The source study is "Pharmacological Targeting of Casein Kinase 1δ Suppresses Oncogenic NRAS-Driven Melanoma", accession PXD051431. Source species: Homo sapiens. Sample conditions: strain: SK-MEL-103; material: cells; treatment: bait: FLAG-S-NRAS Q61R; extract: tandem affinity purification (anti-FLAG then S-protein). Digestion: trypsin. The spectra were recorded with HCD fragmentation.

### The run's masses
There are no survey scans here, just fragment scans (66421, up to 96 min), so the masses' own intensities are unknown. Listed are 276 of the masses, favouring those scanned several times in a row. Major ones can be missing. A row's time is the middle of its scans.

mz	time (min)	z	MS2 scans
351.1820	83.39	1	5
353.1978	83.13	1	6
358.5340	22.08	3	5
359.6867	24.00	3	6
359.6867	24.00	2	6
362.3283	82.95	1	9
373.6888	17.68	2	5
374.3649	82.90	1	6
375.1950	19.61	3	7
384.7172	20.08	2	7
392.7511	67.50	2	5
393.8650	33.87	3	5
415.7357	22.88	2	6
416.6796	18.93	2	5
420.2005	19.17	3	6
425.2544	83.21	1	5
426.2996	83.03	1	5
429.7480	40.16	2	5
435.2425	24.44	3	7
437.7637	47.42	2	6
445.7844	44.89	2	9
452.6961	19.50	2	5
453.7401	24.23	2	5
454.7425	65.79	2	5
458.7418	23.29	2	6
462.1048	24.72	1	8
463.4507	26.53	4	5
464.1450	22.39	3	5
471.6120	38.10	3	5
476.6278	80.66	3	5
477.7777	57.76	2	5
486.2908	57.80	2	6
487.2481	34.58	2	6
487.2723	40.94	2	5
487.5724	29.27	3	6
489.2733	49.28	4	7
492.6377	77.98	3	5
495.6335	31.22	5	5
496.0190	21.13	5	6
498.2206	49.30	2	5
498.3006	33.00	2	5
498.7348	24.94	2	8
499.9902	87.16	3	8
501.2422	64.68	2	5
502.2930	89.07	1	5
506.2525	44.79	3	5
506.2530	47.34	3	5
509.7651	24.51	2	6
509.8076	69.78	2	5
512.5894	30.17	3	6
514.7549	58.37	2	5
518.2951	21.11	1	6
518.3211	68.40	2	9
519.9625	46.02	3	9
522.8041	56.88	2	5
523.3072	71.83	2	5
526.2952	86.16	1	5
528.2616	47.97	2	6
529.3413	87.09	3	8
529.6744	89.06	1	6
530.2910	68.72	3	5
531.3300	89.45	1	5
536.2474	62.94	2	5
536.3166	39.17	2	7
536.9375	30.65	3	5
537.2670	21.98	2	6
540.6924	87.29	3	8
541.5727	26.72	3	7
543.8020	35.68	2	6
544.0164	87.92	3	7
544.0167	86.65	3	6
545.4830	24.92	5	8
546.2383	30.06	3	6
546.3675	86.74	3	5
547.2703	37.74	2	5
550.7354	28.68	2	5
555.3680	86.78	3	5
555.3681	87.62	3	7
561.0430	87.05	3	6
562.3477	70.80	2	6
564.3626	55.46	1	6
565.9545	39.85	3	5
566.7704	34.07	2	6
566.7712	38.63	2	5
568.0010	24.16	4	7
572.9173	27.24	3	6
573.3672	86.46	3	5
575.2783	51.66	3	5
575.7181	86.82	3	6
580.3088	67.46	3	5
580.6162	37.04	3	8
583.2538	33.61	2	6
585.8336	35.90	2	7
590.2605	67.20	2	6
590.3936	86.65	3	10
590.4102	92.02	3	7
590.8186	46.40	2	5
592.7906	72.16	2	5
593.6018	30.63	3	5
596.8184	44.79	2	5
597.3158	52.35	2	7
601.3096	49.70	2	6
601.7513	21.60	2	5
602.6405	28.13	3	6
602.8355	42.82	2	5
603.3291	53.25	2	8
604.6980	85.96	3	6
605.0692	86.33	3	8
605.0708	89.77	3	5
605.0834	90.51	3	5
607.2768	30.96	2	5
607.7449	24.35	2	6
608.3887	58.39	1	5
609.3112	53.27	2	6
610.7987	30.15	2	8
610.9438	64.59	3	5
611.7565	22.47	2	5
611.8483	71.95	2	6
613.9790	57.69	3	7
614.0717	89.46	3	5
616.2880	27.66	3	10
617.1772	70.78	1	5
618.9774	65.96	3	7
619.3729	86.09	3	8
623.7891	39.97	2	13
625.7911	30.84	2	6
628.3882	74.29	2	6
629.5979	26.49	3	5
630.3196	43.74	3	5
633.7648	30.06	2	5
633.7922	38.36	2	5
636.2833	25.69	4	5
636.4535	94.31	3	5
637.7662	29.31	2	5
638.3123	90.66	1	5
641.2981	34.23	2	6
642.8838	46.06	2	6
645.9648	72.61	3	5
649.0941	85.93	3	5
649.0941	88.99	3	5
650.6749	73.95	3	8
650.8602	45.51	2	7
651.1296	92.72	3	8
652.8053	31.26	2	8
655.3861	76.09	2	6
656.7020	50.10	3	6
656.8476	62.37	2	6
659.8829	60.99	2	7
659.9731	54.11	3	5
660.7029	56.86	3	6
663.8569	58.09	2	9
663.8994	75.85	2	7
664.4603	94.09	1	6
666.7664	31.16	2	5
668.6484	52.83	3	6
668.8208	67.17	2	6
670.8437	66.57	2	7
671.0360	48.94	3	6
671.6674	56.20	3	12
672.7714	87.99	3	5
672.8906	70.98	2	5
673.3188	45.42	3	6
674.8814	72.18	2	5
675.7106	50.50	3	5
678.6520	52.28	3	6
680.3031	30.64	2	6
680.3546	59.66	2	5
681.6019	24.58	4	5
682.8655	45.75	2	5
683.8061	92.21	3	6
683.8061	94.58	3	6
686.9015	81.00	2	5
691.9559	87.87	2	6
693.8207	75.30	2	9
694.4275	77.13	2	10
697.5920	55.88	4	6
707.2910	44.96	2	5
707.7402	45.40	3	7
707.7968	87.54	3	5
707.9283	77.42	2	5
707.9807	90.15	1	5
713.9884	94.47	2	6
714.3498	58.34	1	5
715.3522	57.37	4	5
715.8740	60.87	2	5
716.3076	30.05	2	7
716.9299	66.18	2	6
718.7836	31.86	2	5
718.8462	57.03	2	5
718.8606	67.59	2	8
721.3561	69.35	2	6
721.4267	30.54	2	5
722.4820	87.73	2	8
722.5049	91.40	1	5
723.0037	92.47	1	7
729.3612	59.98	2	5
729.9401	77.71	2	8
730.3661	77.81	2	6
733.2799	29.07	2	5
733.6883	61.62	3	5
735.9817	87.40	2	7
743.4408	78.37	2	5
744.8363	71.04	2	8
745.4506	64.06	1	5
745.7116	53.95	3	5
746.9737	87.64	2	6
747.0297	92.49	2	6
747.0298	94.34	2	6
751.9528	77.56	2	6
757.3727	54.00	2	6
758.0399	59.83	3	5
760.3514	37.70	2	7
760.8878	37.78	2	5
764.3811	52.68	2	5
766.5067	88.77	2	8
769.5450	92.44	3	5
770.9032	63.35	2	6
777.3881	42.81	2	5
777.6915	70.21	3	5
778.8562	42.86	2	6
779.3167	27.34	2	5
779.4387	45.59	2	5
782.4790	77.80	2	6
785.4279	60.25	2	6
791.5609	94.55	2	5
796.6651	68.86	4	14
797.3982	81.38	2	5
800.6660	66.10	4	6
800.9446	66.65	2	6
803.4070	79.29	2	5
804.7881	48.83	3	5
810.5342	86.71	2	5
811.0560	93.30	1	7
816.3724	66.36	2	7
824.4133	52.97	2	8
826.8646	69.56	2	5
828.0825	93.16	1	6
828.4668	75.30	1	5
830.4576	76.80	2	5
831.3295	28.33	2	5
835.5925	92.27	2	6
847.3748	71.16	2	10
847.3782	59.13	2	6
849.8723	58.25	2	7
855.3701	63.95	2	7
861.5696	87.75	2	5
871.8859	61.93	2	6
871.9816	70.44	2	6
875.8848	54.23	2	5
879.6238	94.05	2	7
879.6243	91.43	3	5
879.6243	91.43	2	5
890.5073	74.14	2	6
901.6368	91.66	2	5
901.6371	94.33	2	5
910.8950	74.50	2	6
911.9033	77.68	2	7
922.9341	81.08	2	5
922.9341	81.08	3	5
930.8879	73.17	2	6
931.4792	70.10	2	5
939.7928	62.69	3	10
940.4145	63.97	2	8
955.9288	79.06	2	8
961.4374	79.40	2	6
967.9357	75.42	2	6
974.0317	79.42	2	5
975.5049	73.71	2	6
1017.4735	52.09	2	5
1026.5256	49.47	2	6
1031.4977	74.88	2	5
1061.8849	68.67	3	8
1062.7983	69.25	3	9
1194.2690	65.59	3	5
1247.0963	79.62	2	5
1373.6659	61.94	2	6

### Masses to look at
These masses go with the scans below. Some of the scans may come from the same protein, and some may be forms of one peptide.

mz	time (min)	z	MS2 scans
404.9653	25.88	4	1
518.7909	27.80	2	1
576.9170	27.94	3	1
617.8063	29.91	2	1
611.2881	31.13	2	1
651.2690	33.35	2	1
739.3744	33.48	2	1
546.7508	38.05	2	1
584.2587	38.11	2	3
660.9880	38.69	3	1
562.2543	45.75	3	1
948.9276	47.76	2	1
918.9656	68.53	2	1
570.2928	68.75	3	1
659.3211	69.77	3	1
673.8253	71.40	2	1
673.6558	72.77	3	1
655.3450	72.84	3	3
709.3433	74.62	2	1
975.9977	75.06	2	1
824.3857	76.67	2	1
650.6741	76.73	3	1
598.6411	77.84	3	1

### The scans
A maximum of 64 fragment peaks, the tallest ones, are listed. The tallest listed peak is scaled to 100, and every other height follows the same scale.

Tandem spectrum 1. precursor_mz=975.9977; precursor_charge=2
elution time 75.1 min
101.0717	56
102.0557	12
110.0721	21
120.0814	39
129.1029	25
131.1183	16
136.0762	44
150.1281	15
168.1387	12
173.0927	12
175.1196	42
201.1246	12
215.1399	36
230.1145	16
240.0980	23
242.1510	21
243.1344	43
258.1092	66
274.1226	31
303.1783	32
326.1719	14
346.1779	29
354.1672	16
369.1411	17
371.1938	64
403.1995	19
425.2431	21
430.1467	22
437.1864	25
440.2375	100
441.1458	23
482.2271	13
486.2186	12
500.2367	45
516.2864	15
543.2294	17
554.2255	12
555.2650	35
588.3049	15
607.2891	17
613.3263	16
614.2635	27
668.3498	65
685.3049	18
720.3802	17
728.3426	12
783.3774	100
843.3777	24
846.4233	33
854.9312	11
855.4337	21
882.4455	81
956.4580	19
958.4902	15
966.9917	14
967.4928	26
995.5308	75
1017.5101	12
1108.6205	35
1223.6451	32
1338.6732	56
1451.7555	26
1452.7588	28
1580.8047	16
Marked peaks: 175.1196 [y(1)]; 303.1783 [y(2)]; 440.2375 [y(3)]; 555.2650 [y(4)]; 668.3498 [y(5)]; 783.3774 [y(6)]; 882.4455 [y(7)]; 995.5308 [y(8)]; 1108.6205 [y(9)]; 1223.6451 [y(10)]; 1338.6732 [y(11)]; 1451.7555 [y(12)]; 1580.8047 [y(13)]; 854.9312 [y(14)^2]; 243.1344 [b(2)]; 371.1938 [b(3)]; 500.2367 [b(4)]; 613.3263 [b(5)]; 728.3426 [b(6)]; 843.3777 [b(7)]; 956.4580 [b(8)]; 846.4233 [y(14)-17^2]; 354.1672 [b(3)-17]; 482.2271 [b(4)-18]; 215.1399 [a(2)]; 966.9917 [precursor-18^2]; 230.1145 [internal-Q[Deamidated]Q-28]; 258.1092 [internal-Q[Deamidated]Q]; 486.2186 [internal-QELD]; 101.0717 [Imm-Q]; 102.0557 [Imm-E]; 110.0721 [Imm-H]; 855.4337 [y(14)^2 M+1]; 967.4928 [precursor-18^2 M+1]; 1452.7588 [y(12) M+1]
Plausible peptides:
1) LQ[Deamidated]QELDDLLVDLDHQR 95%

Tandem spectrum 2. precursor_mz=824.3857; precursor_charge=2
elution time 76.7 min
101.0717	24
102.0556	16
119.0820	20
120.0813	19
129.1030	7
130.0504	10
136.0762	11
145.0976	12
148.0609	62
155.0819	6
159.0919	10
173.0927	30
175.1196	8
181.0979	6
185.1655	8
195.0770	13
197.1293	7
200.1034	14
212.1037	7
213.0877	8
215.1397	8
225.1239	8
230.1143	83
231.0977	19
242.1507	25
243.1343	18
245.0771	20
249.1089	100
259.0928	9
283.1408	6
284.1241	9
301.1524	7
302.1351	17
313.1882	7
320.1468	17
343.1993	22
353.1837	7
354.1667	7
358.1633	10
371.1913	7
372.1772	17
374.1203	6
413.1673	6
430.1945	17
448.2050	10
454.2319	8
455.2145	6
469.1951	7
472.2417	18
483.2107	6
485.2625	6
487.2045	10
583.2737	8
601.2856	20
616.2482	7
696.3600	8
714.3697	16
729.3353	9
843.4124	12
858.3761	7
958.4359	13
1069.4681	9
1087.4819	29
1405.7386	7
Marked peaks: 148.0609 [y(1)]; 249.1089 [y(2)]; 320.1468 [y(3)]; 448.2050 [y(4)]; 230.1143 [b(2)]; 343.1993 [b(3)]; 472.2417 [b(4)]; 601.2856 [b(5)]; 714.3697 [b(6)]; 843.4124 [b(7)]; 958.4359 [b(8)]; 1087.4819 [b(9)]; 130.0504 [y(1)-18]; 231.0977 [y(2)-18]; 302.1351 [y(3)-18]; 430.1945 [y(4)-18]; 212.1037 [b(2)-18]; 213.0877 [b(2)-17]; 454.2319 [b(4)-18]; 455.2145 [b(4)-17]; 583.2737 [b(5)-18]; 696.3600 [b(6)-18]; 1069.4681 [b(9)-18]; 145.0976 [internal-AT-28]; 155.0819 [internal-AT-18]; 173.0927 [internal-AT]; 200.1034 [internal-QA]; 215.1397 [internal-LE-28]; 225.1239 [internal-LE-18]; 242.1507 [internal-QL]; 243.1343 [internal-LE]; 245.0771 [internal-ED]; 259.0928 [internal-EE]; 283.1408 [internal-QAT-18]; 301.1524 [internal-QAT]; 313.1882 [internal-LQA]; 353.1837 [internal-QLE-18]; 354.1667 [internal-LEE-18]; 358.1633 [internal-LED]; 371.1913 [internal-QLE]; 372.1772 [internal-LEE]; 374.1203 [internal-EDE]; 485.2625 [internal-LEEL]; 487.2045 [internal-ELED]; 101.0717 [Imm-Q]; 102.0556 [Imm-E]
Plausible peptides:
1) TQLEELEDELQATE 99%

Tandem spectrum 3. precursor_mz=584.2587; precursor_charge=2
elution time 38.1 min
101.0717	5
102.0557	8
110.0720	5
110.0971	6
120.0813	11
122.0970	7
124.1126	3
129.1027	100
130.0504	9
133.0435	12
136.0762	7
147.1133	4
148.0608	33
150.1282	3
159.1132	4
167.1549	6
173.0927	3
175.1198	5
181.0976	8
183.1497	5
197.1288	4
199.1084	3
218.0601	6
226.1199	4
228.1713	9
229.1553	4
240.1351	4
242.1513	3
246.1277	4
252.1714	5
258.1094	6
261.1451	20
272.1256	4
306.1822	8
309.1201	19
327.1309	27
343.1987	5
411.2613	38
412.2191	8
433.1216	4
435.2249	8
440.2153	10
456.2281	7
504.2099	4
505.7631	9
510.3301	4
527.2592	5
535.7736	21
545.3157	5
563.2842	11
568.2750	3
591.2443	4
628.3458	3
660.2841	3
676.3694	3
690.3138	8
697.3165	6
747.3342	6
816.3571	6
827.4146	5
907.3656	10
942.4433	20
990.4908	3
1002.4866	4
Marked peaks: 148.0608 [y(1)]; 261.1451 [y(2)]; 504.2099 [b(4)]; 591.2443 [b(5)]; 690.3138 [b(6)]; 747.3342 [b(7)]; 907.3656 [b(8)]; 130.0504 [y(1)-18]; 102.0557 [Imm-E]; 133.0435 [Imm-C(cam)]
Plausible peptides:
1) KMEDSVGC[Carbamidomethyl]LE 99%

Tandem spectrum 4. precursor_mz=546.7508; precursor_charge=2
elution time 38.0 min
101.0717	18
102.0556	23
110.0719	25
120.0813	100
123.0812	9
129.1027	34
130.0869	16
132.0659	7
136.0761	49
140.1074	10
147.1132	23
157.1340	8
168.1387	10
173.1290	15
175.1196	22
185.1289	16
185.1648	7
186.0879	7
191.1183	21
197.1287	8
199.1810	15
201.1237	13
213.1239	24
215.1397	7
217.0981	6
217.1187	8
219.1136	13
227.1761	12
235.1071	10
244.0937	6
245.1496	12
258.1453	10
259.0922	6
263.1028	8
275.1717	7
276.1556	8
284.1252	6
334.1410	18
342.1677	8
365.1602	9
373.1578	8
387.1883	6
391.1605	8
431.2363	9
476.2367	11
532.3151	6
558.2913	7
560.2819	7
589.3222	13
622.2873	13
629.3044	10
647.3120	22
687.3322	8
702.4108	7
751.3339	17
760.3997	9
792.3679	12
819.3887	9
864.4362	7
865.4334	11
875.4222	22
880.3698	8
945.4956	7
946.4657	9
Marked peaks: 147.1132 [y(1)]; 275.1717 [y(2)]; 622.2873 [y(5)]; 751.3339 [y(6)]; 880.3698 [y(7)]; 213.1239 [b(2)]; 342.1677 [b(3)]; 129.1027 [y(1)-18]; 130.0869 [y(1)-17]; 258.1453 [y(2)-17]; 387.1883 [y(3)-17]; 558.2913 [y(5)-64]; 687.3322 [y(6)-64]; 185.1289 [a(2)]; 101.0717 [Imm-Q]; 102.0556 [Imm-E]
Plausible peptides:
1) [Formyl]-ALEEAM[Oxidation]EQK 85%
2) anything else 15%

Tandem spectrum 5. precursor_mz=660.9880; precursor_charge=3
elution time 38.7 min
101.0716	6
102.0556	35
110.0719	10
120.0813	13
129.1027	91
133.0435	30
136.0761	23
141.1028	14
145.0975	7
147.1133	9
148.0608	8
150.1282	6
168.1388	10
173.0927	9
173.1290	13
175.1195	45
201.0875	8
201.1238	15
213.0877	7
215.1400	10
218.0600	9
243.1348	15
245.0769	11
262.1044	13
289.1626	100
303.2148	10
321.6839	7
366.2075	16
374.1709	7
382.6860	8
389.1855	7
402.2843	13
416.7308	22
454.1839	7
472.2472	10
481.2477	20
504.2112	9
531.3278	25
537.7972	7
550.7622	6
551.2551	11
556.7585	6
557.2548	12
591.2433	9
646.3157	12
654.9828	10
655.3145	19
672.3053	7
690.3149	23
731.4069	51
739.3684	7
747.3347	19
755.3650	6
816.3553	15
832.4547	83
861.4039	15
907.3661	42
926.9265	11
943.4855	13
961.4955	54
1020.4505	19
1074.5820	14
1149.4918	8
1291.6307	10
Relative to scan 3, this peptide measures about 813.44 Da heavier. Shared peaks include that scan's b(4), b(5), b(6), b(7) and b(8). Moved by the same mass: that scan's y(1) to 961.4955 (y(8) here), y(2) to 1074.5820 (y(9) here).
Marked peaks: 175.1195 [y(1)]; 303.2148 [y(2)]; 402.2843 [y(3)]; 531.3278 [y(4)]; 731.4069 [y(6)]; 366.2075 [y(6)^2]; 832.4547 [y(7)]; 416.7308 [y(7)^2]; 961.4955 [y(8)]; 481.2477 [y(8)^2]; 1074.5820 [y(9)]; 537.7972 [y(9)^2]; 1291.6307 [y(11)]; 646.3157 [y(11)^2]; 739.3684 [y(13)^2]; 861.4039 [y(15)^2]; 926.9265 [y(16)^2]; 389.1855 [b(3)]; 504.2112 [b(4)]; 591.2433 [b(5)]; 690.3149 [b(6)]; 747.3347 [b(7)]; 374.1709 [b(7)^2]; 907.3661 [b(8)]; 454.1839 [b(8)^2]; 1020.4505 [b(9)]; 1149.4918 [b(10)]; 321.6839 [y(5)-18^2]; 943.4855 [y(8)-18]; 472.2472 [y(8)-18^2]; 672.3053 [b(6)-18]; 654.9828 [precursor-18^3]; 655.3145 [precursor-17^3]; 145.0975 [internal-TA-28]; 173.0927 [internal-TA]; 201.0875 [internal-AE]; 215.1400 [internal-LE-28]; 218.0600 [internal-GC[Carbamidomethyl]]; 243.1348 [internal-LE]; 245.0769 [internal-ED]; 102.0556 [Imm-E]; 133.0435 [Imm-C(cam)]
Plausible peptides:
1) KMEDSVGC[Carbamidomethyl]LETAEEVKR 99%

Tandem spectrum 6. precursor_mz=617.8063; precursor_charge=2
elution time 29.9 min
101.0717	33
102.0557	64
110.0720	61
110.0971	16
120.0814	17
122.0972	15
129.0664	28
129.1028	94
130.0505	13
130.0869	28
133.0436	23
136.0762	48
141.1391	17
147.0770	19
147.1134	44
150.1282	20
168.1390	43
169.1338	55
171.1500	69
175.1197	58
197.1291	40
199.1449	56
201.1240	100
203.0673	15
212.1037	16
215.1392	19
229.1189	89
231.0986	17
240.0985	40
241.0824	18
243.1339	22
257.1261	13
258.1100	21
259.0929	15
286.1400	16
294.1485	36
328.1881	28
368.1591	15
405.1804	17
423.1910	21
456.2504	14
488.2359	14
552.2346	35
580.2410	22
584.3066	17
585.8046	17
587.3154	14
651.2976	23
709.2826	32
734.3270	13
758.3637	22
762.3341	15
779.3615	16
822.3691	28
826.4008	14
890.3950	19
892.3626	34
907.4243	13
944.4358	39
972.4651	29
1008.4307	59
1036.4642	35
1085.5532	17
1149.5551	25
Marked peaks: nothing assigned
Plausible peptides: unknown

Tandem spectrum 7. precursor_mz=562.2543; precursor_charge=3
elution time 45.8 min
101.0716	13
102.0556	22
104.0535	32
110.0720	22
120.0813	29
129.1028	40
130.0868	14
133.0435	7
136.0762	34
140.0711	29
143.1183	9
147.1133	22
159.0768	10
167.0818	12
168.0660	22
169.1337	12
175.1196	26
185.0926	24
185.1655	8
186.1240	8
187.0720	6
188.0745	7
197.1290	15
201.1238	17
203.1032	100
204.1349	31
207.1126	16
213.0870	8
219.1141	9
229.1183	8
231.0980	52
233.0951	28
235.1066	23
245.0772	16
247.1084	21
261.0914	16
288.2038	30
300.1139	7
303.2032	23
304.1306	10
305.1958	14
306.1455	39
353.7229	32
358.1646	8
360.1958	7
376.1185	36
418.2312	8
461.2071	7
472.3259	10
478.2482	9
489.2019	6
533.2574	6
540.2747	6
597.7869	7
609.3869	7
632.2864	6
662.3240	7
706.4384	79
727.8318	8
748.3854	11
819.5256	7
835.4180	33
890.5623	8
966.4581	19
Marked peaks: 147.1133 [y(1)]; 204.1349 [y(2)]; 303.2032 [y(3)]; 418.2312 [y(4)]; 533.2574 [y(5)]; 748.3854 [y(7)]; 835.4180 [y(8)]; 966.4581 [y(9)]; 540.2747 [y(10)^2]; 597.7869 [y(11)^2]; 727.8318 [y(13)^2]; 231.0980 [b(2)]; 129.1028 [y(1)-18]; 130.0868 [y(1)-17]; 186.1240 [y(2)-18]; 213.0870 [b(2)-18]; 203.1032 [a(2)]; 358.1646 [internal-EDL]; 376.1185 [internal-MED]; 489.2019 [internal-MEDL]; 102.0556 [Imm-E]; 104.0535 [Imm-M]
Plausible peptides:
1) TEMEDLMSSKDDVGK 99%

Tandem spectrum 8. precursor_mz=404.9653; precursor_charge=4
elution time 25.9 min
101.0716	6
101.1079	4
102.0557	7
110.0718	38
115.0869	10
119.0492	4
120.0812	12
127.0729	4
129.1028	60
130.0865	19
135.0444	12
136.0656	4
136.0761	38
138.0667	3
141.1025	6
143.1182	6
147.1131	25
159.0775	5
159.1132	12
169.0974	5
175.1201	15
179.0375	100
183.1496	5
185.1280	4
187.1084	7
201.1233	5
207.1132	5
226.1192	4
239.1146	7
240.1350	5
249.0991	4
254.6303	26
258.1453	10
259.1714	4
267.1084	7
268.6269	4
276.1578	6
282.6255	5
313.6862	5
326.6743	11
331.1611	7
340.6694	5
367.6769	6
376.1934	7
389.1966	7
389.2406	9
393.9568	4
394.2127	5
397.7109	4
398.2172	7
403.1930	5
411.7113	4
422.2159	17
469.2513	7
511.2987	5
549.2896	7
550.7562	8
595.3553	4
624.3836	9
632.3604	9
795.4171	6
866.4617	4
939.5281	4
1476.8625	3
Marked peaks: 147.1131 [y(1)]; 276.1578 [y(2)]; 389.2406 [y(3)]; 259.1714 [y(4)^2]; 632.3604 [y(5)]; 795.4171 [y(6)]; 398.2172 [y(6)^2]; 866.4617 [y(7)]; 469.2513 [y(8)^2]; 267.1084 [b(2)]; 340.6694 [b(5)^2]; 376.1934 [b(6)^2]; 411.7113 [b(7)^2]; 550.7562 [b(9)^2]; 129.1028 [y(1)-18]; 130.0865 [y(1)-17]; 258.1453 [y(2)-18]; 249.0991 [b(2)-18]; 282.6255 [b(4)-17^2]; 367.6769 [b(6)-17^2]; 403.1930 [b(7)-17^2]; 239.1146 [a(2)]; 101.1079 [Imm-K]; 102.0557 [Imm-E]; 110.0718 [Imm-H]; 136.0761 [Imm-Y]
Plausible peptides:
1) HEEK[Carbamidomethyl]VAAYDKLEK 45%
2) HEE[Carbamidomethyl]KVAAYDKLEK 25%
3) anything else 30%
Positional isomers that this scan does not fully resolve.

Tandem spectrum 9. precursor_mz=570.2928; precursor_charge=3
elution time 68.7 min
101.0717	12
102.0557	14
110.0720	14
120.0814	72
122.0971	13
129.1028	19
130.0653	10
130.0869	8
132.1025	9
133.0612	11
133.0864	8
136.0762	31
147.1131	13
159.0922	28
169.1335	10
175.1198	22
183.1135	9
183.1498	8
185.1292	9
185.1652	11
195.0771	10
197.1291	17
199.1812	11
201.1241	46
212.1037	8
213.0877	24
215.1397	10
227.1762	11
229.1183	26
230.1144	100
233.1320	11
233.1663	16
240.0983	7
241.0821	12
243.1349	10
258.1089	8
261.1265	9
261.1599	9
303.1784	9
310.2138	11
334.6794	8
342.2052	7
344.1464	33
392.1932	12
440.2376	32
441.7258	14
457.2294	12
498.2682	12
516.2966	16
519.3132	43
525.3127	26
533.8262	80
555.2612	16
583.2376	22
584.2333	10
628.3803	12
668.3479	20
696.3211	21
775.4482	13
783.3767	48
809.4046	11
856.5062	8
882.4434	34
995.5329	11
Against scan 1, this peptide measures about 242.12 Da lighter. The peaks in common include that scan's y(1), y(2), y(3), y(4), y(5), y(6), y(7) and y(8). Moved by the same mass: scan 1's b(4) to 258.1089 (b(2) here).
Marked peaks: 175.1198 [y(1)]; 303.1784 [y(2)]; 440.2376 [y(3)]; 555.2612 [y(4)]; 668.3479 [y(5)]; 334.6794 [y(5)^2]; 783.3767 [y(6)]; 392.1932 [y(6)^2]; 882.4434 [y(7)]; 441.7258 [y(7)^2]; 995.5329 [y(8)]; 498.2682 [y(8)^2]; 258.1089 [b(2)]; 240.0983 [b(2)-18]; 241.0821 [b(2)-17]; 583.2376 [b(5)-18]; 696.3211 [b(6)-18]; 809.4046 [b(7)-18]; 101.0717 [a(1)]; 230.1144 [a(2)]; 342.2052 [internal-DLL]; 344.1464 [internal-LDD]; 457.2294 [internal-LDDL]; 102.0557 [Imm-E]; 110.0720 [Imm-H]
Plausible peptides:
1) QELDDLLVDLDHQR 99%

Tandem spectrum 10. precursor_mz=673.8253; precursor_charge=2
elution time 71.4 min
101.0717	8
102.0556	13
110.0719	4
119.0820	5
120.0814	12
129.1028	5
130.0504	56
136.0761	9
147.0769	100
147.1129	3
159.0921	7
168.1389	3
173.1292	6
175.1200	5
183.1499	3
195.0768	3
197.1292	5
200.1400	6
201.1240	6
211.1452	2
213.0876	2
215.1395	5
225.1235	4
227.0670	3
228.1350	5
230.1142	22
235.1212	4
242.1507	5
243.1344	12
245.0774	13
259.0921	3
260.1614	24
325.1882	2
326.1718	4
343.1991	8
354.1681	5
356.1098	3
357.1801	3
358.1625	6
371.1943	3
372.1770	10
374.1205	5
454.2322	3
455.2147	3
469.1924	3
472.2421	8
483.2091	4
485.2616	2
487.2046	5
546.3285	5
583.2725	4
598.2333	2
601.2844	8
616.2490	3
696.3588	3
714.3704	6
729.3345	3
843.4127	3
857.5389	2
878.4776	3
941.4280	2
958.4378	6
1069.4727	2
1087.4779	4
Relative to scan 2, the neutral mass is about 301.12 Da lighter. The peaks in common include scan 2's b(2), b(3), b(4), b(5), b(6), b(7), b(8) and b(9).
Marked peaks: 147.0769 [y(1)]; 260.1614 [y(2)]; 230.1142 [b(2)]; 343.1991 [b(3)]; 472.2421 [b(4)]; 601.2844 [b(5)]; 714.3704 [b(6)]; 843.4127 [b(7)]; 958.4378 [b(8)]; 1087.4779 [b(9)]; 130.0504 [y(1)-17]; 242.1507 [y(2)-18]; 243.1344 [y(2)-17]; 371.1943 [y(3)-18]; 372.1770 [y(3)-17]; 487.2046 [y(4)-17]; 616.2490 [y(5)-17]; 729.3345 [y(6)-17]; 213.0876 [b(2)-17]; 325.1882 [b(3)-18]; 326.1718 [b(3)-17]; 454.2322 [b(4)-18]; 455.2147 [b(4)-17]; 583.2725 [b(5)-18]; 696.3588 [b(6)-18]; 1069.4727 [b(9)-18]; 227.0670 [internal-ED-18]; 245.0774 [internal-ED]; 259.0921 [internal-EE]; 356.1098 [internal-EDE-18]; 358.1625 [internal-LED]; 374.1205 [internal-EDE]; 485.2616 [internal-LEEL]; 101.0717 [Imm-Q]; 102.0556 [Imm-E]
Plausible peptides:
1) TQLEELEDELQ 99%

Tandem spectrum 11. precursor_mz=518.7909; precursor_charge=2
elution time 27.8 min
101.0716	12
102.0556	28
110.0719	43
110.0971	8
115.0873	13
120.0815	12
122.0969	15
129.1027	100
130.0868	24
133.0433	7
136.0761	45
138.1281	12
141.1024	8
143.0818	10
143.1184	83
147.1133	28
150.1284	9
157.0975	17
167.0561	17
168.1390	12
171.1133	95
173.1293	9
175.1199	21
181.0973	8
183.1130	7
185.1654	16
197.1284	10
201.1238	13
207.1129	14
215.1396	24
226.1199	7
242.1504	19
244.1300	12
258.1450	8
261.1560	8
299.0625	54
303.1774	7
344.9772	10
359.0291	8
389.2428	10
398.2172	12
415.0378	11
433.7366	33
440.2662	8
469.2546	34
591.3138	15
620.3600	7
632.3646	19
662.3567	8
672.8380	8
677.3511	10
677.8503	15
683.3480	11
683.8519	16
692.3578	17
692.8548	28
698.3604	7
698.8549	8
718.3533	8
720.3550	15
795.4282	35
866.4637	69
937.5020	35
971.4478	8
Marked peaks: 147.1133 [y(1)]; 389.2428 [y(3)]; 632.3646 [y(5)]; 795.4282 [y(6)]; 398.2172 [y(6)^2]; 866.4637 [y(7)]; 433.7366 [y(7)^2]; 937.5020 [y(8)]; 469.2546 [y(8)^2]; 171.1133 [b(2)]; 242.1504 [b(3)]; 129.1027 [y(1)-18]; 130.0868 [y(1)-17]; 258.1450 [y(2)-18]; 143.1184 [a(2)]; 115.0873 [internal-AA-28]; 143.0818 [internal-AA]; 244.1300 [internal-DK]; 102.0556 [Imm-E]; 136.0761 [Imm-Y]
Plausible peptides:
1) VAAYDKLEK 99%

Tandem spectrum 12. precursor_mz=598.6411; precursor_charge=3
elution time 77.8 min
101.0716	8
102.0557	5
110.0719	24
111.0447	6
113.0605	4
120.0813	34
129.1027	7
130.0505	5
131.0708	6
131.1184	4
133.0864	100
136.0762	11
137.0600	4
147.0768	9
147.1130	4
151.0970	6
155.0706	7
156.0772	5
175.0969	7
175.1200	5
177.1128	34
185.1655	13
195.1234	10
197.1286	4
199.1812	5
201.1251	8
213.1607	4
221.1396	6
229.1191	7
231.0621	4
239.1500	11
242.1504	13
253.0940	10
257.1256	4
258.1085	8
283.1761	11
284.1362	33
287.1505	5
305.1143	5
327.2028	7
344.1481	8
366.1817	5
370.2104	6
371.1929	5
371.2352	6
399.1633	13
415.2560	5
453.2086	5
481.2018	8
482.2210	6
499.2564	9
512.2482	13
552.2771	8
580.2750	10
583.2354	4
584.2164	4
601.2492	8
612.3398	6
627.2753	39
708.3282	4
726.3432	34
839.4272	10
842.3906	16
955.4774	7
Marked peaks: 147.0768 [y(1)]; 284.1362 [y(2)]; 399.1633 [y(3)]; 512.2482 [y(4)]; 627.2753 [y(5)]; 726.3432 [y(6)]; 839.4272 [y(7)]; 242.1504 [b(2)]; 370.2104 [b(3)]; 499.2564 [b(4)]; 612.3398 [b(5)]; 842.3906 [b(7)]; 955.4774 [b(8)]; 130.0505 [y(1)-17]; 708.3282 [y(6)-18]; 482.2210 [b(4)-17]; 344.1481 [internal-LDD]; 371.1929 [internal-QEL]; 481.2018 [internal-DLDH]; 101.0716 [Imm-Q]; 102.0557 [Imm-E]; 110.0719 [Imm-H]
Plausible peptides:
1) LQQELDDLLVDLDHQ 99%

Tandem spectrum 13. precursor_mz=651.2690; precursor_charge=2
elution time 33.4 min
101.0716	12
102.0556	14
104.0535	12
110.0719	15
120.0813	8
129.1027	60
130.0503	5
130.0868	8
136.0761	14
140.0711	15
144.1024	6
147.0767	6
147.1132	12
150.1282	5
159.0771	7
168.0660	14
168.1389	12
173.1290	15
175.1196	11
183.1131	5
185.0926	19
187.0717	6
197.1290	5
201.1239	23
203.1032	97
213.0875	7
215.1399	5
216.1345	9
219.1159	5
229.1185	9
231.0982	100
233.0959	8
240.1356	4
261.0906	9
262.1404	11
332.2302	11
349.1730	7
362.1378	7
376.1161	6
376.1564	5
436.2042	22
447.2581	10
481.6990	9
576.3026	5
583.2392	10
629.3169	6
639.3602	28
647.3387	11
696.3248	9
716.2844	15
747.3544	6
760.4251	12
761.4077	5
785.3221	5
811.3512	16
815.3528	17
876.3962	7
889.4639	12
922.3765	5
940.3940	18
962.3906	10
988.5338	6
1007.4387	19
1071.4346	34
Marked peaks: 262.1404 [y(2)]; 349.1730 [y(3)]; 436.2042 [y(4)]; 583.2392 [y(5)]; 696.3248 [y(6)]; 811.3512 [y(7)]; 940.3940 [y(8)]; 1071.4346 [y(9)]; 231.0982 [b(2)]; 362.1378 [b(3)]; 747.3544 [y(7)-64]; 876.3962 [y(8)-64]; 922.3765 [y(8)-18]; 1007.4387 [y(9)-64]; 213.0875 [b(2)-18]; 203.1032 [a(2)]; 376.1161 [internal-MED]; 376.1564 [internal-DLM[Oxidation]]; 102.0556 [Imm-E]; 104.0535 [Imm-M]
Plausible peptides:
1) TEMEDLM[Oxidation]SSKD 99%

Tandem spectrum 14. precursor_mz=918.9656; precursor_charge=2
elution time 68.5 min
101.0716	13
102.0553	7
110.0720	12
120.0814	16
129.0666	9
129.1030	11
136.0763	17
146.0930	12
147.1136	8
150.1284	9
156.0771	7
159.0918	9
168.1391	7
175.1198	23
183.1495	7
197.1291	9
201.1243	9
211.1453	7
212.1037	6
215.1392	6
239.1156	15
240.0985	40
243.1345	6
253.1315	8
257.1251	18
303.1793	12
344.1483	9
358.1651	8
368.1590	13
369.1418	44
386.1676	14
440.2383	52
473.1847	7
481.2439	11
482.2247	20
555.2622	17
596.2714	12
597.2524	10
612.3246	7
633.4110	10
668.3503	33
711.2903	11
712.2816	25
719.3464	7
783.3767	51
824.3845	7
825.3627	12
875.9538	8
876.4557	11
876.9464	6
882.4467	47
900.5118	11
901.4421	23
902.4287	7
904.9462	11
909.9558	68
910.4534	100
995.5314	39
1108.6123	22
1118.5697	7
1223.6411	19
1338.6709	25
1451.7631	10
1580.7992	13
Against scan 9, the neutral mass is about 128.06 Da heavier. The peaks in common include scan 9's y(1), y(2), y(3), y(4), y(5), y(6), y(7) and y(8). Shifted by that mass: that scan's b(2) to 386.1676 (b(3) here).
Marked peaks: 175.1198 [y(1)]; 303.1793 [y(2)]; 440.2383 [y(3)]; 555.2622 [y(4)]; 668.3503 [y(5)]; 783.3767 [y(6)]; 882.4467 [y(7)]; 995.5314 [y(8)]; 1108.6123 [y(9)]; 1223.6411 [y(10)]; 612.3246 [y(10)^2]; 1338.6709 [y(11)]; 1451.7631 [y(12)]; 1580.7992 [y(13)]; 257.1251 [b(2)]; 386.1676 [b(3)]; 239.1156 [b(2)-18]; 240.0985 [b(2)-17]; 368.1590 [b(3)-18]; 369.1418 [b(3)-17]; 481.2439 [b(4)-18]; 482.2247 [b(4)-17]; 596.2714 [b(5)-18]; 597.2524 [b(5)-17]; 711.2903 [b(6)-18]; 712.2816 [b(6)-17]; 824.3845 [b(7)-18]; 825.3627 [b(7)-17]; 101.0716 [a(1)]; 909.9558 [precursor-18^2]; 910.4534 [precursor-17^2]; 215.1392 [internal-EL-28]; 243.1345 [internal-EL]; 344.1483 [internal-LDD]; 358.1651 [internal-ELD]; 102.0553 [Imm-E]; 110.0720 [Imm-H]
Plausible peptides:
1) QQELDDLLVDLDHQR 99%

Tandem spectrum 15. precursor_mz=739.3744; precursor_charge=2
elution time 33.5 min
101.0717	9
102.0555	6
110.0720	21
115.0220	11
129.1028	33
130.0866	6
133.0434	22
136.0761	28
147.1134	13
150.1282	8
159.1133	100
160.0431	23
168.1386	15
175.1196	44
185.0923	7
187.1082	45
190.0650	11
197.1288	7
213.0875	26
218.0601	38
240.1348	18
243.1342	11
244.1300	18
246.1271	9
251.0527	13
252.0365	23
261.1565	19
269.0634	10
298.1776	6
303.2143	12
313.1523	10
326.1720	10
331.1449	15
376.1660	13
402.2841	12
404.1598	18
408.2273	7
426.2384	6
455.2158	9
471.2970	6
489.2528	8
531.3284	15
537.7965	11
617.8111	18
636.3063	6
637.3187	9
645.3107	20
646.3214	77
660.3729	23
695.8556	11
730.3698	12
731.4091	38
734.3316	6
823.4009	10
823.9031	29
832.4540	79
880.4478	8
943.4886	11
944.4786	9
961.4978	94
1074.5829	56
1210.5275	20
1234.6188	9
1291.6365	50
Against scan 5, the neutral mass is about 503.21 Da lighter. Shared peaks include that scan's y(4), y(6), y(7), y(8), y(9), y(9)^2, y(11) and y(11)^2. Shifted by that mass: that scan's b(6) to 187.1082 (b(2) here), b(7) to 244.1300 (b(3) here), b(8) to 404.1598 (b(4) here).
Marked peaks: 175.1196 [y(1)]; 303.2143 [y(2)]; 402.2841 [y(3)]; 531.3284 [y(4)]; 660.3729 [y(5)]; 731.4091 [y(6)]; 832.4540 [y(7)]; 961.4978 [y(8)]; 1074.5829 [y(9)]; 537.7965 [y(9)^2]; 1234.6188 [y(10)]; 617.8111 [y(10)^2]; 1291.6365 [y(11)]; 646.3214 [y(11)^2]; 695.8556 [y(12)^2]; 187.1082 [b(2)]; 244.1300 [b(3)]; 404.1598 [b(4)]; 943.4886 [y(8)-18]; 944.4786 [y(8)-17]; 637.3187 [y(11)-18^2]; 159.1133 [a(2)]; 376.1660 [a(4)]; 730.3698 [precursor-18^2]; 190.0650 [internal-GC[Carbamidomethyl]-28]; 218.0601 [internal-GC[Carbamidomethyl]]; 243.1342 [internal-LE]; 331.1449 [internal-GC[Carbamidomethyl]L]; 102.0555 [Imm-E]; 133.0434 [Imm-C(cam)]
Plausible peptides:
1) SVGC[Carbamidomethyl]LETAEEVKR 99%

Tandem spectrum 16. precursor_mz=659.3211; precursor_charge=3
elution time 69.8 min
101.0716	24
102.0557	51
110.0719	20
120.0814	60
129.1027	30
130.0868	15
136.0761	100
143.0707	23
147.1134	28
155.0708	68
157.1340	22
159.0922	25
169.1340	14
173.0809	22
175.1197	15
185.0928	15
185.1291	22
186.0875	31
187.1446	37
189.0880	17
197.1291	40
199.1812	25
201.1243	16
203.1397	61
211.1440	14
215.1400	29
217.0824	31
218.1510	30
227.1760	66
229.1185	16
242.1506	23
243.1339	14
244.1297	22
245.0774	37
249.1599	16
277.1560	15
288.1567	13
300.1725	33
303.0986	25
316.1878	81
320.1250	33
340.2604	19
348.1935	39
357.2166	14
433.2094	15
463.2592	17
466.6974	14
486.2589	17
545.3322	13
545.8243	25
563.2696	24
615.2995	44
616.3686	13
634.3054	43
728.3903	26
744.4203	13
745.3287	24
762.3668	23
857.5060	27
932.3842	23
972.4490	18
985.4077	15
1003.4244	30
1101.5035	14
Marked peaks: nothing assigned
Plausible peptides: unknown

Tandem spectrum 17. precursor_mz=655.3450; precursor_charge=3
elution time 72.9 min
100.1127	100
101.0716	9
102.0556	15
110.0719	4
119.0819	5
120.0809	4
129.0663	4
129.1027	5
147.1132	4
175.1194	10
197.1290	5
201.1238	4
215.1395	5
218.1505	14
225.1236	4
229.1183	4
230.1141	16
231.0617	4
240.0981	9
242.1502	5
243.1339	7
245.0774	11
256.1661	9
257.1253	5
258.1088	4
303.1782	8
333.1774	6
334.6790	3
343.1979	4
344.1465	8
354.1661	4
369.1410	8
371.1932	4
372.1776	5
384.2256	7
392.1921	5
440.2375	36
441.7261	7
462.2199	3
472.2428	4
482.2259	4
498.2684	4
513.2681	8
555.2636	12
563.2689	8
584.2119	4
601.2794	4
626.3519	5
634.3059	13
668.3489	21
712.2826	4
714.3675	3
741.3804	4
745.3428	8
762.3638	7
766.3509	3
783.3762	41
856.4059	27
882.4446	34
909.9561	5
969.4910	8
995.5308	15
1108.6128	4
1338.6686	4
Against scan 1, this peptide measures about 13.03 Da heavier. Shared peaks include scan 1's y(3), y(4), y(5), y(6), y(7), y(8), y(9) and y(11). Shifted by that mass: that scan's b(4) to 513.2681, b(5) to 626.3519, b(6) to 741.3804, b(7) to 856.4059, b(8) to 969.4910.
Marked peaks: 175.1194 [y(1)]; 303.1782 [y(2)]; 440.2375 [y(3)]; 555.2636 [y(4)]; 668.3489 [y(5)]; 334.6790 [y(5)^2]; 783.3762 [y(6)]; 392.1921 [y(6)^2]; 882.4446 [y(7)]; 441.7261 [y(7)^2]; 995.5308 [y(8)]; 498.2684 [y(8)^2]; 1108.6128 [y(9)]; 1338.6686 [y(11)]; 242.1502 [b(2)]; 513.2681 [b(4)]; 626.3519 [b(5)]; 741.3804 [b(6)]; 856.4059 [b(7)]; 969.4910 [b(8)]; 766.3509 [y(6)-17]; 225.1236 [b(2)-17]; 201.1238 [internal-LD-28]; 229.1183 [internal-LD]; 231.0617 [internal-DD]; 257.1253 [internal-QQ]; 344.1465 [internal-LDD]; 354.1661 [internal-E[Methyl]LD-18]; 372.1776 [internal-E[Methyl]LD]; 101.0716 [Imm-Q]; 110.0719 [Imm-H]
Plausible peptides:
1) LQQE[Methyl]LDDLLVDLDHQR 65%
2) anything else 35%

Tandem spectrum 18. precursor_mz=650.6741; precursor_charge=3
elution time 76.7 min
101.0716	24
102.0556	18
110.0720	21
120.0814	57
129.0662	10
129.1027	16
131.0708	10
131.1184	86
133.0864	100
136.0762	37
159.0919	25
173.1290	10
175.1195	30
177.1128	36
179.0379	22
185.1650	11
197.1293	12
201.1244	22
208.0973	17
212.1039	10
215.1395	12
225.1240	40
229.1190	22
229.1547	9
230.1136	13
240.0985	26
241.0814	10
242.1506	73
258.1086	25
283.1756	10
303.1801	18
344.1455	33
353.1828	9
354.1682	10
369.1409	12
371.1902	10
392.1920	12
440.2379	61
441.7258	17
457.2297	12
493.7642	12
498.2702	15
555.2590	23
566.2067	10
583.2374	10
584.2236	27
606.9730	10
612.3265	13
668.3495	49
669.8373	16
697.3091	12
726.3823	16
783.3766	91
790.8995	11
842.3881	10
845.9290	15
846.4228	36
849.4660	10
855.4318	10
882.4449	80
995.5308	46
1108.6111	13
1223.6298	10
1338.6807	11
Relative to scan 1, this peptide measures about 0.98 Da lighter. Shared peaks include that scan's y(4), y(5), y(6), y(7), y(8), y(9), y(10) and y(11). Shifted by that mass: that scan's b(2) to 242.1506, b(7) to 842.3881.
Marked peaks: 175.1195 [y(1)]; 303.1801 [y(2)]; 440.2379 [y(3)]; 555.2590 [y(4)]; 668.3495 [y(5)]; 783.3766 [y(6)]; 392.1920 [y(6)^2]; 882.4449 [y(7)]; 441.7258 [y(7)^2]; 995.5308 [y(8)]; 498.2702 [y(8)^2]; 1108.6111 [y(9)]; 1223.6298 [y(10)]; 1338.6807 [y(11)]; 669.8373 [y(11)^2]; 726.3823 [y(12)^2]; 790.8995 [y(13)^2]; 242.1506 [b(2)]; 842.3881 [b(7)]; 845.9290 [y(14)-18^2]; 846.4228 [y(14)-17^2]; 225.1240 [b(2)-17]; 353.1828 [b(3)-17]; 201.1244 [internal-LD-28]; 229.1190 [internal-LD]; 230.1136 [internal-QE-28]; 240.0985 [internal-QE-18]; 258.1086 [internal-QE]; 344.1455 [internal-LDD]; 457.2297 [internal-LDDL]; 101.0716 [Imm-Q]; 102.0556 [Imm-E]; 110.0720 [Imm-H]
Plausible peptides:
1) LQQELDDLLVDLDHQR 99%

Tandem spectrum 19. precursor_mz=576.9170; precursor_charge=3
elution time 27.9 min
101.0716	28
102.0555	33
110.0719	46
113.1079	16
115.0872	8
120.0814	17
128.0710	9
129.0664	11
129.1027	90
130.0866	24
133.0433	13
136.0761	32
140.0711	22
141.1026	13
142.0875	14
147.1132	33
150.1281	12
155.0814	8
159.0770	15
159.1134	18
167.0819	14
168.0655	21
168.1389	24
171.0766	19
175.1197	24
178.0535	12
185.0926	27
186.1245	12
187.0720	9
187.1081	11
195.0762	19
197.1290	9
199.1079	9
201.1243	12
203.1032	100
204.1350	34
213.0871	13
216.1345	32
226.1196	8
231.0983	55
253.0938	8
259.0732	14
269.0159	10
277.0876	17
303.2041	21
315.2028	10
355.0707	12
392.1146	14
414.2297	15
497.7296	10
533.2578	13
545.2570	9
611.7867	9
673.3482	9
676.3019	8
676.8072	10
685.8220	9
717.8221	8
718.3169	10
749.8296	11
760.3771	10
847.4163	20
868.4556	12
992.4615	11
Marked peaks: 147.1132 [y(1)]; 204.1350 [y(2)]; 303.2041 [y(3)]; 533.2578 [y(5)]; 497.7296 [y(9)^2]; 611.7867 [y(11)^2]; 676.3019 [y(12)^2]; 749.8296 [y(13)^2]; 231.0983 [b(2)]; 129.1027 [y(1)-18]; 130.0866 [y(1)-17]; 186.1245 [y(2)-18]; 187.1081 [y(2)-17]; 717.8221 [y(13)-64^2]; 213.0871 [b(2)-18]; 203.1032 [a(2)]; 392.1146 [internal-M[Oxidation]ED]; 102.0555 [Imm-E]; 676.8072 [y(12)^2 M+1]
Plausible peptides:
1) TEM[Oxidation]EDLMSS[Formyl]KDDVGK 45%
2) TEM[Oxidation]EDLMS[Formyl]SKDDVGK 40%
3) anything else 15%
Positional isomers that this scan does not fully resolve.

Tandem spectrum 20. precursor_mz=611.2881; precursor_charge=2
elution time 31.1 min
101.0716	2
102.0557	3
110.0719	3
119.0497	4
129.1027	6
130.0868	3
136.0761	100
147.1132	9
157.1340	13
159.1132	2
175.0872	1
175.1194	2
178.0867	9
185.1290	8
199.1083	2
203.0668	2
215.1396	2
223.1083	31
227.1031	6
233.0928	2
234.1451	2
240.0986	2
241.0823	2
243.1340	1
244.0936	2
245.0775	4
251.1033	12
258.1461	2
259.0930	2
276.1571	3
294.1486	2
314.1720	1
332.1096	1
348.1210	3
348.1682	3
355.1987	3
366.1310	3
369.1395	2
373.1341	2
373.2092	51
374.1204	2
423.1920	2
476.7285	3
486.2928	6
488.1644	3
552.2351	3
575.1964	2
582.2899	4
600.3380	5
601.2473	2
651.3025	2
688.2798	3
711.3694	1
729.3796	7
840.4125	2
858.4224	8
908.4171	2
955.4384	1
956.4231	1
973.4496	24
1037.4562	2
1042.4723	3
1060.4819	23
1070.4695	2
Marked peaks: 147.1132 [y(1)]; 294.1486 [y(2)]; 423.1920 [y(3)]; 552.2351 [y(4)]; 651.3025 [y(5)]; 1037.4562 [y(8)]; 185.1290 [b(2)]; 314.1720 [b(3)]; 129.1027 [y(1)-18]; 130.0868 [y(1)-17]; 973.4496 [y(8)-64]; 157.1340 [a(2)]; 101.0716 [Imm-Q]; 102.0557 [Imm-E]
Plausible peptides:
1) ALEQ[Deamidated]QVEEM[Oxidation]K 45%
2) ALEQQ[Deamidated]VEEM[Oxidation]K 45%
Positional isomers that this scan does not fully resolve.

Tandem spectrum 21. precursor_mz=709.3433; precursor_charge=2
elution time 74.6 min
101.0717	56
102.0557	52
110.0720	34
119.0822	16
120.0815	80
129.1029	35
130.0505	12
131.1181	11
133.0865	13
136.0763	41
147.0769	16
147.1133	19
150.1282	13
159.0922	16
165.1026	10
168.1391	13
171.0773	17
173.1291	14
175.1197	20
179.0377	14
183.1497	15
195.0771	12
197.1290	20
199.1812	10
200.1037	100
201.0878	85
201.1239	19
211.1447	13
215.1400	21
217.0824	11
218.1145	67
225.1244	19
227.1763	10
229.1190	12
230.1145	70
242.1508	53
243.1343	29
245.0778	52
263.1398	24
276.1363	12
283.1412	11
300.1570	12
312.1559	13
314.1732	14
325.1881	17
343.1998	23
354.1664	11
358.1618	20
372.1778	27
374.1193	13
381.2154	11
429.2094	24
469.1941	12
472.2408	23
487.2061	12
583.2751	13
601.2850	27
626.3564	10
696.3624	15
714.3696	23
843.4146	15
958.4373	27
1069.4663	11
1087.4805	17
Relative to scan 10, this peptide measures about 71.04 Da heavier. Recurring here: scan 10's b(2), b(3), b(4), b(5), b(6), b(7), b(8) and b(9). Shifted by that mass: scan 10's y(1) to 218.1145 (y(2) here).
Marked peaks: 218.1145 [y(2)]; 230.1145 [b(2)]; 343.1998 [b(3)]; 472.2408 [b(4)]; 601.2850 [b(5)]; 714.3696 [b(6)]; 843.4146 [b(7)]; 958.4373 [b(8)]; 1087.4805 [b(9)]; 200.1037 [y(2)-18]; 201.0878 [y(2)-17]; 314.1732 [y(3)-17]; 325.1881 [b(3)-18]; 583.2751 [b(5)-18]; 696.3624 [b(6)-18]; 1069.4663 [b(9)-18]; 354.1664 [internal-LEE-18]; 358.1618 [internal-LED]; 372.1778 [internal-LEE]; 374.1193 [internal-EDE]; 487.2061 [internal-ELED]; 101.0717 [Imm-Q]; 102.0557 [Imm-E]
Plausible peptides:
1) TQLEELEDELQA 99%

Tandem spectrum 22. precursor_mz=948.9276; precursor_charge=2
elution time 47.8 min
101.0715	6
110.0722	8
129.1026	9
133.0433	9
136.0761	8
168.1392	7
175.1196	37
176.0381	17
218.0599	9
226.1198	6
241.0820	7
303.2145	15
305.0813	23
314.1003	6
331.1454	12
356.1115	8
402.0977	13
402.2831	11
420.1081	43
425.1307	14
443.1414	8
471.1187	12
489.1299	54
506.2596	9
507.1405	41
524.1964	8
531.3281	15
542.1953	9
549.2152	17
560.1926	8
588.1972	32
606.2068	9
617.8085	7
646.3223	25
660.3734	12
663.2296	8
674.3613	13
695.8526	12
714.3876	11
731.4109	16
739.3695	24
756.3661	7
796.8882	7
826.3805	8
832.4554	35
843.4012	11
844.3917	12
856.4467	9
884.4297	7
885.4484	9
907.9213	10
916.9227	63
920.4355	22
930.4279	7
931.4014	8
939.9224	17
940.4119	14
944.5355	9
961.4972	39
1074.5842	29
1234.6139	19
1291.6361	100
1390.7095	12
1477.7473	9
Against scan 5, the neutral mass is about 84.10 Da lighter. Shared peaks include that scan's y(4), y(6), y(7), y(8), y(9), y(11), y(11)^2 and y(13)^2. Shifted by that mass: that scan's b(3) to 305.0813 (b(2) here), b(4) to 420.1081 (b(3) here), b(5) to 507.1405 (b(4) here), b(6) to 606.2068 (b(5) here), b(7) to 663.2296 (b(6) here).
Marked peaks: 175.1196 [y(1)]; 303.2145 [y(2)]; 402.2831 [y(3)]; 531.3281 [y(4)]; 660.3734 [y(5)]; 731.4109 [y(6)]; 832.4554 [y(7)]; 961.4972 [y(8)]; 1074.5842 [y(9)]; 1234.6139 [y(10)]; 617.8085 [y(10)^2]; 1291.6361 [y(11)]; 646.3223 [y(11)^2]; 1390.7095 [y(12)]; 695.8526 [y(12)^2]; 1477.7473 [y(13)]; 739.3695 [y(13)^2]; 796.8882 [y(14)^2]; 176.0381 [b(1)]; 305.0813 [b(2)]; 420.1081 [b(3)]; 507.1405 [b(4)]; 606.2068 [b(5)]; 663.2296 [b(6)]; 714.3876 [y(6)-17]; 241.0820 [b(2)-64]; 356.1115 [b(3)-64]; 402.0977 [b(3)-18]; 443.1414 [b(4)-64]; 489.1299 [b(4)-18]; 588.1972 [b(5)-18]; 916.9227 [precursor-64^2]; 939.9224 [precursor-18^2]; 940.4119 [precursor-17^2]; 218.0599 [internal-GC[Carbamidomethyl]]; 331.1454 [internal-GC[Carbamidomethyl]L]; 133.0433 [Imm-C(cam)]
Plausible peptides:
1) [Formyl]-M[Oxidation]EDSVGC[Carbamidomethyl]LETAEEVKR 90%

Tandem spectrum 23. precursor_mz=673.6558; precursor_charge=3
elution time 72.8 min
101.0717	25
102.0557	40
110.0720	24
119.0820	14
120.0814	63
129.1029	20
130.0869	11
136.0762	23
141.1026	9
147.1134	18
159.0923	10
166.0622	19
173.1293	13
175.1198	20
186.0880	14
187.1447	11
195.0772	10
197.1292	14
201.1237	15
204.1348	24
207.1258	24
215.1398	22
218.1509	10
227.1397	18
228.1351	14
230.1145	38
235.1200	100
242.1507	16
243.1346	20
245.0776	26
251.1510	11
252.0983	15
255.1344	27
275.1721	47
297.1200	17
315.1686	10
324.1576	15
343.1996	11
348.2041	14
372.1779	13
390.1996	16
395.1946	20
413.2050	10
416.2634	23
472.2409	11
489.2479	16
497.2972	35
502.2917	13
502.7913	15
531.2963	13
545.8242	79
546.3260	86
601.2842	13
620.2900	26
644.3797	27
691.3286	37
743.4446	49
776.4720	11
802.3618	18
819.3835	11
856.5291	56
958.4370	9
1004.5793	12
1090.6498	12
Against scan 2, the neutral mass is about 371.19 Da heavier. Recurring here: scan 2's b(2), b(3), b(4), b(5) and b(8). Shifted by that mass: that scan's y(2) to 620.2900 (y(5) here), y(3) to 691.3286 (y(6) here), y(4) to 819.3835 (y(7) here).
Marked peaks: 147.1134 [y(1)]; 218.1509 [y(2)]; 390.1996 [y(3)]; 620.2900 [y(5)]; 691.3286 [y(6)]; 819.3835 [y(7)]; 230.1145 [b(2)]; 343.1996 [b(3)]; 472.2409 [b(4)]; 601.2842 [b(5)]; 958.4370 [b(8)]; 129.1029 [y(1)-18]; 130.0869 [y(1)-17]; 201.1237 [y(2)-17]; 802.3618 [y(7)-17]; 101.0717 [Imm-Q]; 102.0557 [Imm-E]
Plausible peptides:
1) TQLEELEDELQATED[Carbamidomethyl]AK 60%
2) TQLEELEDELQATE[Carbamidomethyl]DAK 10%
3) anything else 30%
Positional isomers that this scan does not fully resolve.

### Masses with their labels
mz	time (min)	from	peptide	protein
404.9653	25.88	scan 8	HEEK[Carbamidomethyl]VAAYDKLEK (only a guess)	MYH9, if the peptide is right
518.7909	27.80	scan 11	VAAYDKLEK	MYH9
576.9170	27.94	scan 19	TEM[Oxidation]EDLMSS[Formyl]KDDVGK (site uncertain)	MYH9
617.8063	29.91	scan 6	no label	-
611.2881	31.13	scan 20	ALEQ[Deamidated]QVEEM[Oxidation]K (site uncertain)	MYH9
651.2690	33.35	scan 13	TEMEDLM[Oxidation]SSKD	MYH9
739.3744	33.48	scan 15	SVGC[Carbamidomethyl]LETAEEVKR	MYH9
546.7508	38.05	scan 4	[Formyl]-ALEEAM[Oxidation]EQK	MYH9
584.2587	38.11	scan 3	KMEDSVGC[Carbamidomethyl]LE	MYH9
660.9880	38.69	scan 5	KMEDSVGC[Carbamidomethyl]LETAEEVKR	MYH9
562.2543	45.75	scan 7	TEMEDLMSSKDDVGK	MYH9
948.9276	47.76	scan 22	[Formyl]-M[Oxidation]EDSVGC[Carbamidomethyl]LETAEEVKR	MYH9
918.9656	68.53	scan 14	QQELDDLLVDLDHQR	MYH9
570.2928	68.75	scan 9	QELDDLLVDLDHQR	MYH9
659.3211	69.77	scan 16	no label	-
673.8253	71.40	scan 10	TQLEELEDELQ	MYH9 (or a close relative)
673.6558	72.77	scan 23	TQLEELEDELQATED[Carbamidomethyl]AK (uncertain)	MYH9 (or a close relative), if the peptide is right
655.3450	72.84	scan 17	LQQE[Methyl]LDDLLVDLDHQR (uncertain)	MYH9, if the peptide is right
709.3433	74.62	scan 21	TQLEELEDELQA	MYH9 (or a close relative)
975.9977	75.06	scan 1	LQ[Deamidated]QELDDLLVDLDHQR	MYH9
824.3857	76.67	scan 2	TQLEELEDELQATE	MYH9 (or a close relative)
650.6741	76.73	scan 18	LQQELDDLLVDLDHQR	MYH9
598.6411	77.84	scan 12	LQQELDDLLVDLDHQ	MYH9

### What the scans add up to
- Scans 1, 2, 3, 4, 5, 7, 9, 10, 11, 12, 13, 14, 15, 18, 19, 20, 21 and 22: 16 peptides of Myosin-9 (MYH9, P35579). These scans cover residues 1372-1388, 1405-1413, 1418-1433, 1484-1492, 1504-1518 and 1529-1552 of its 1960 residues. 3 of the peptides could also come from a close relative. Scans 8, 17 and 23 may belong here too.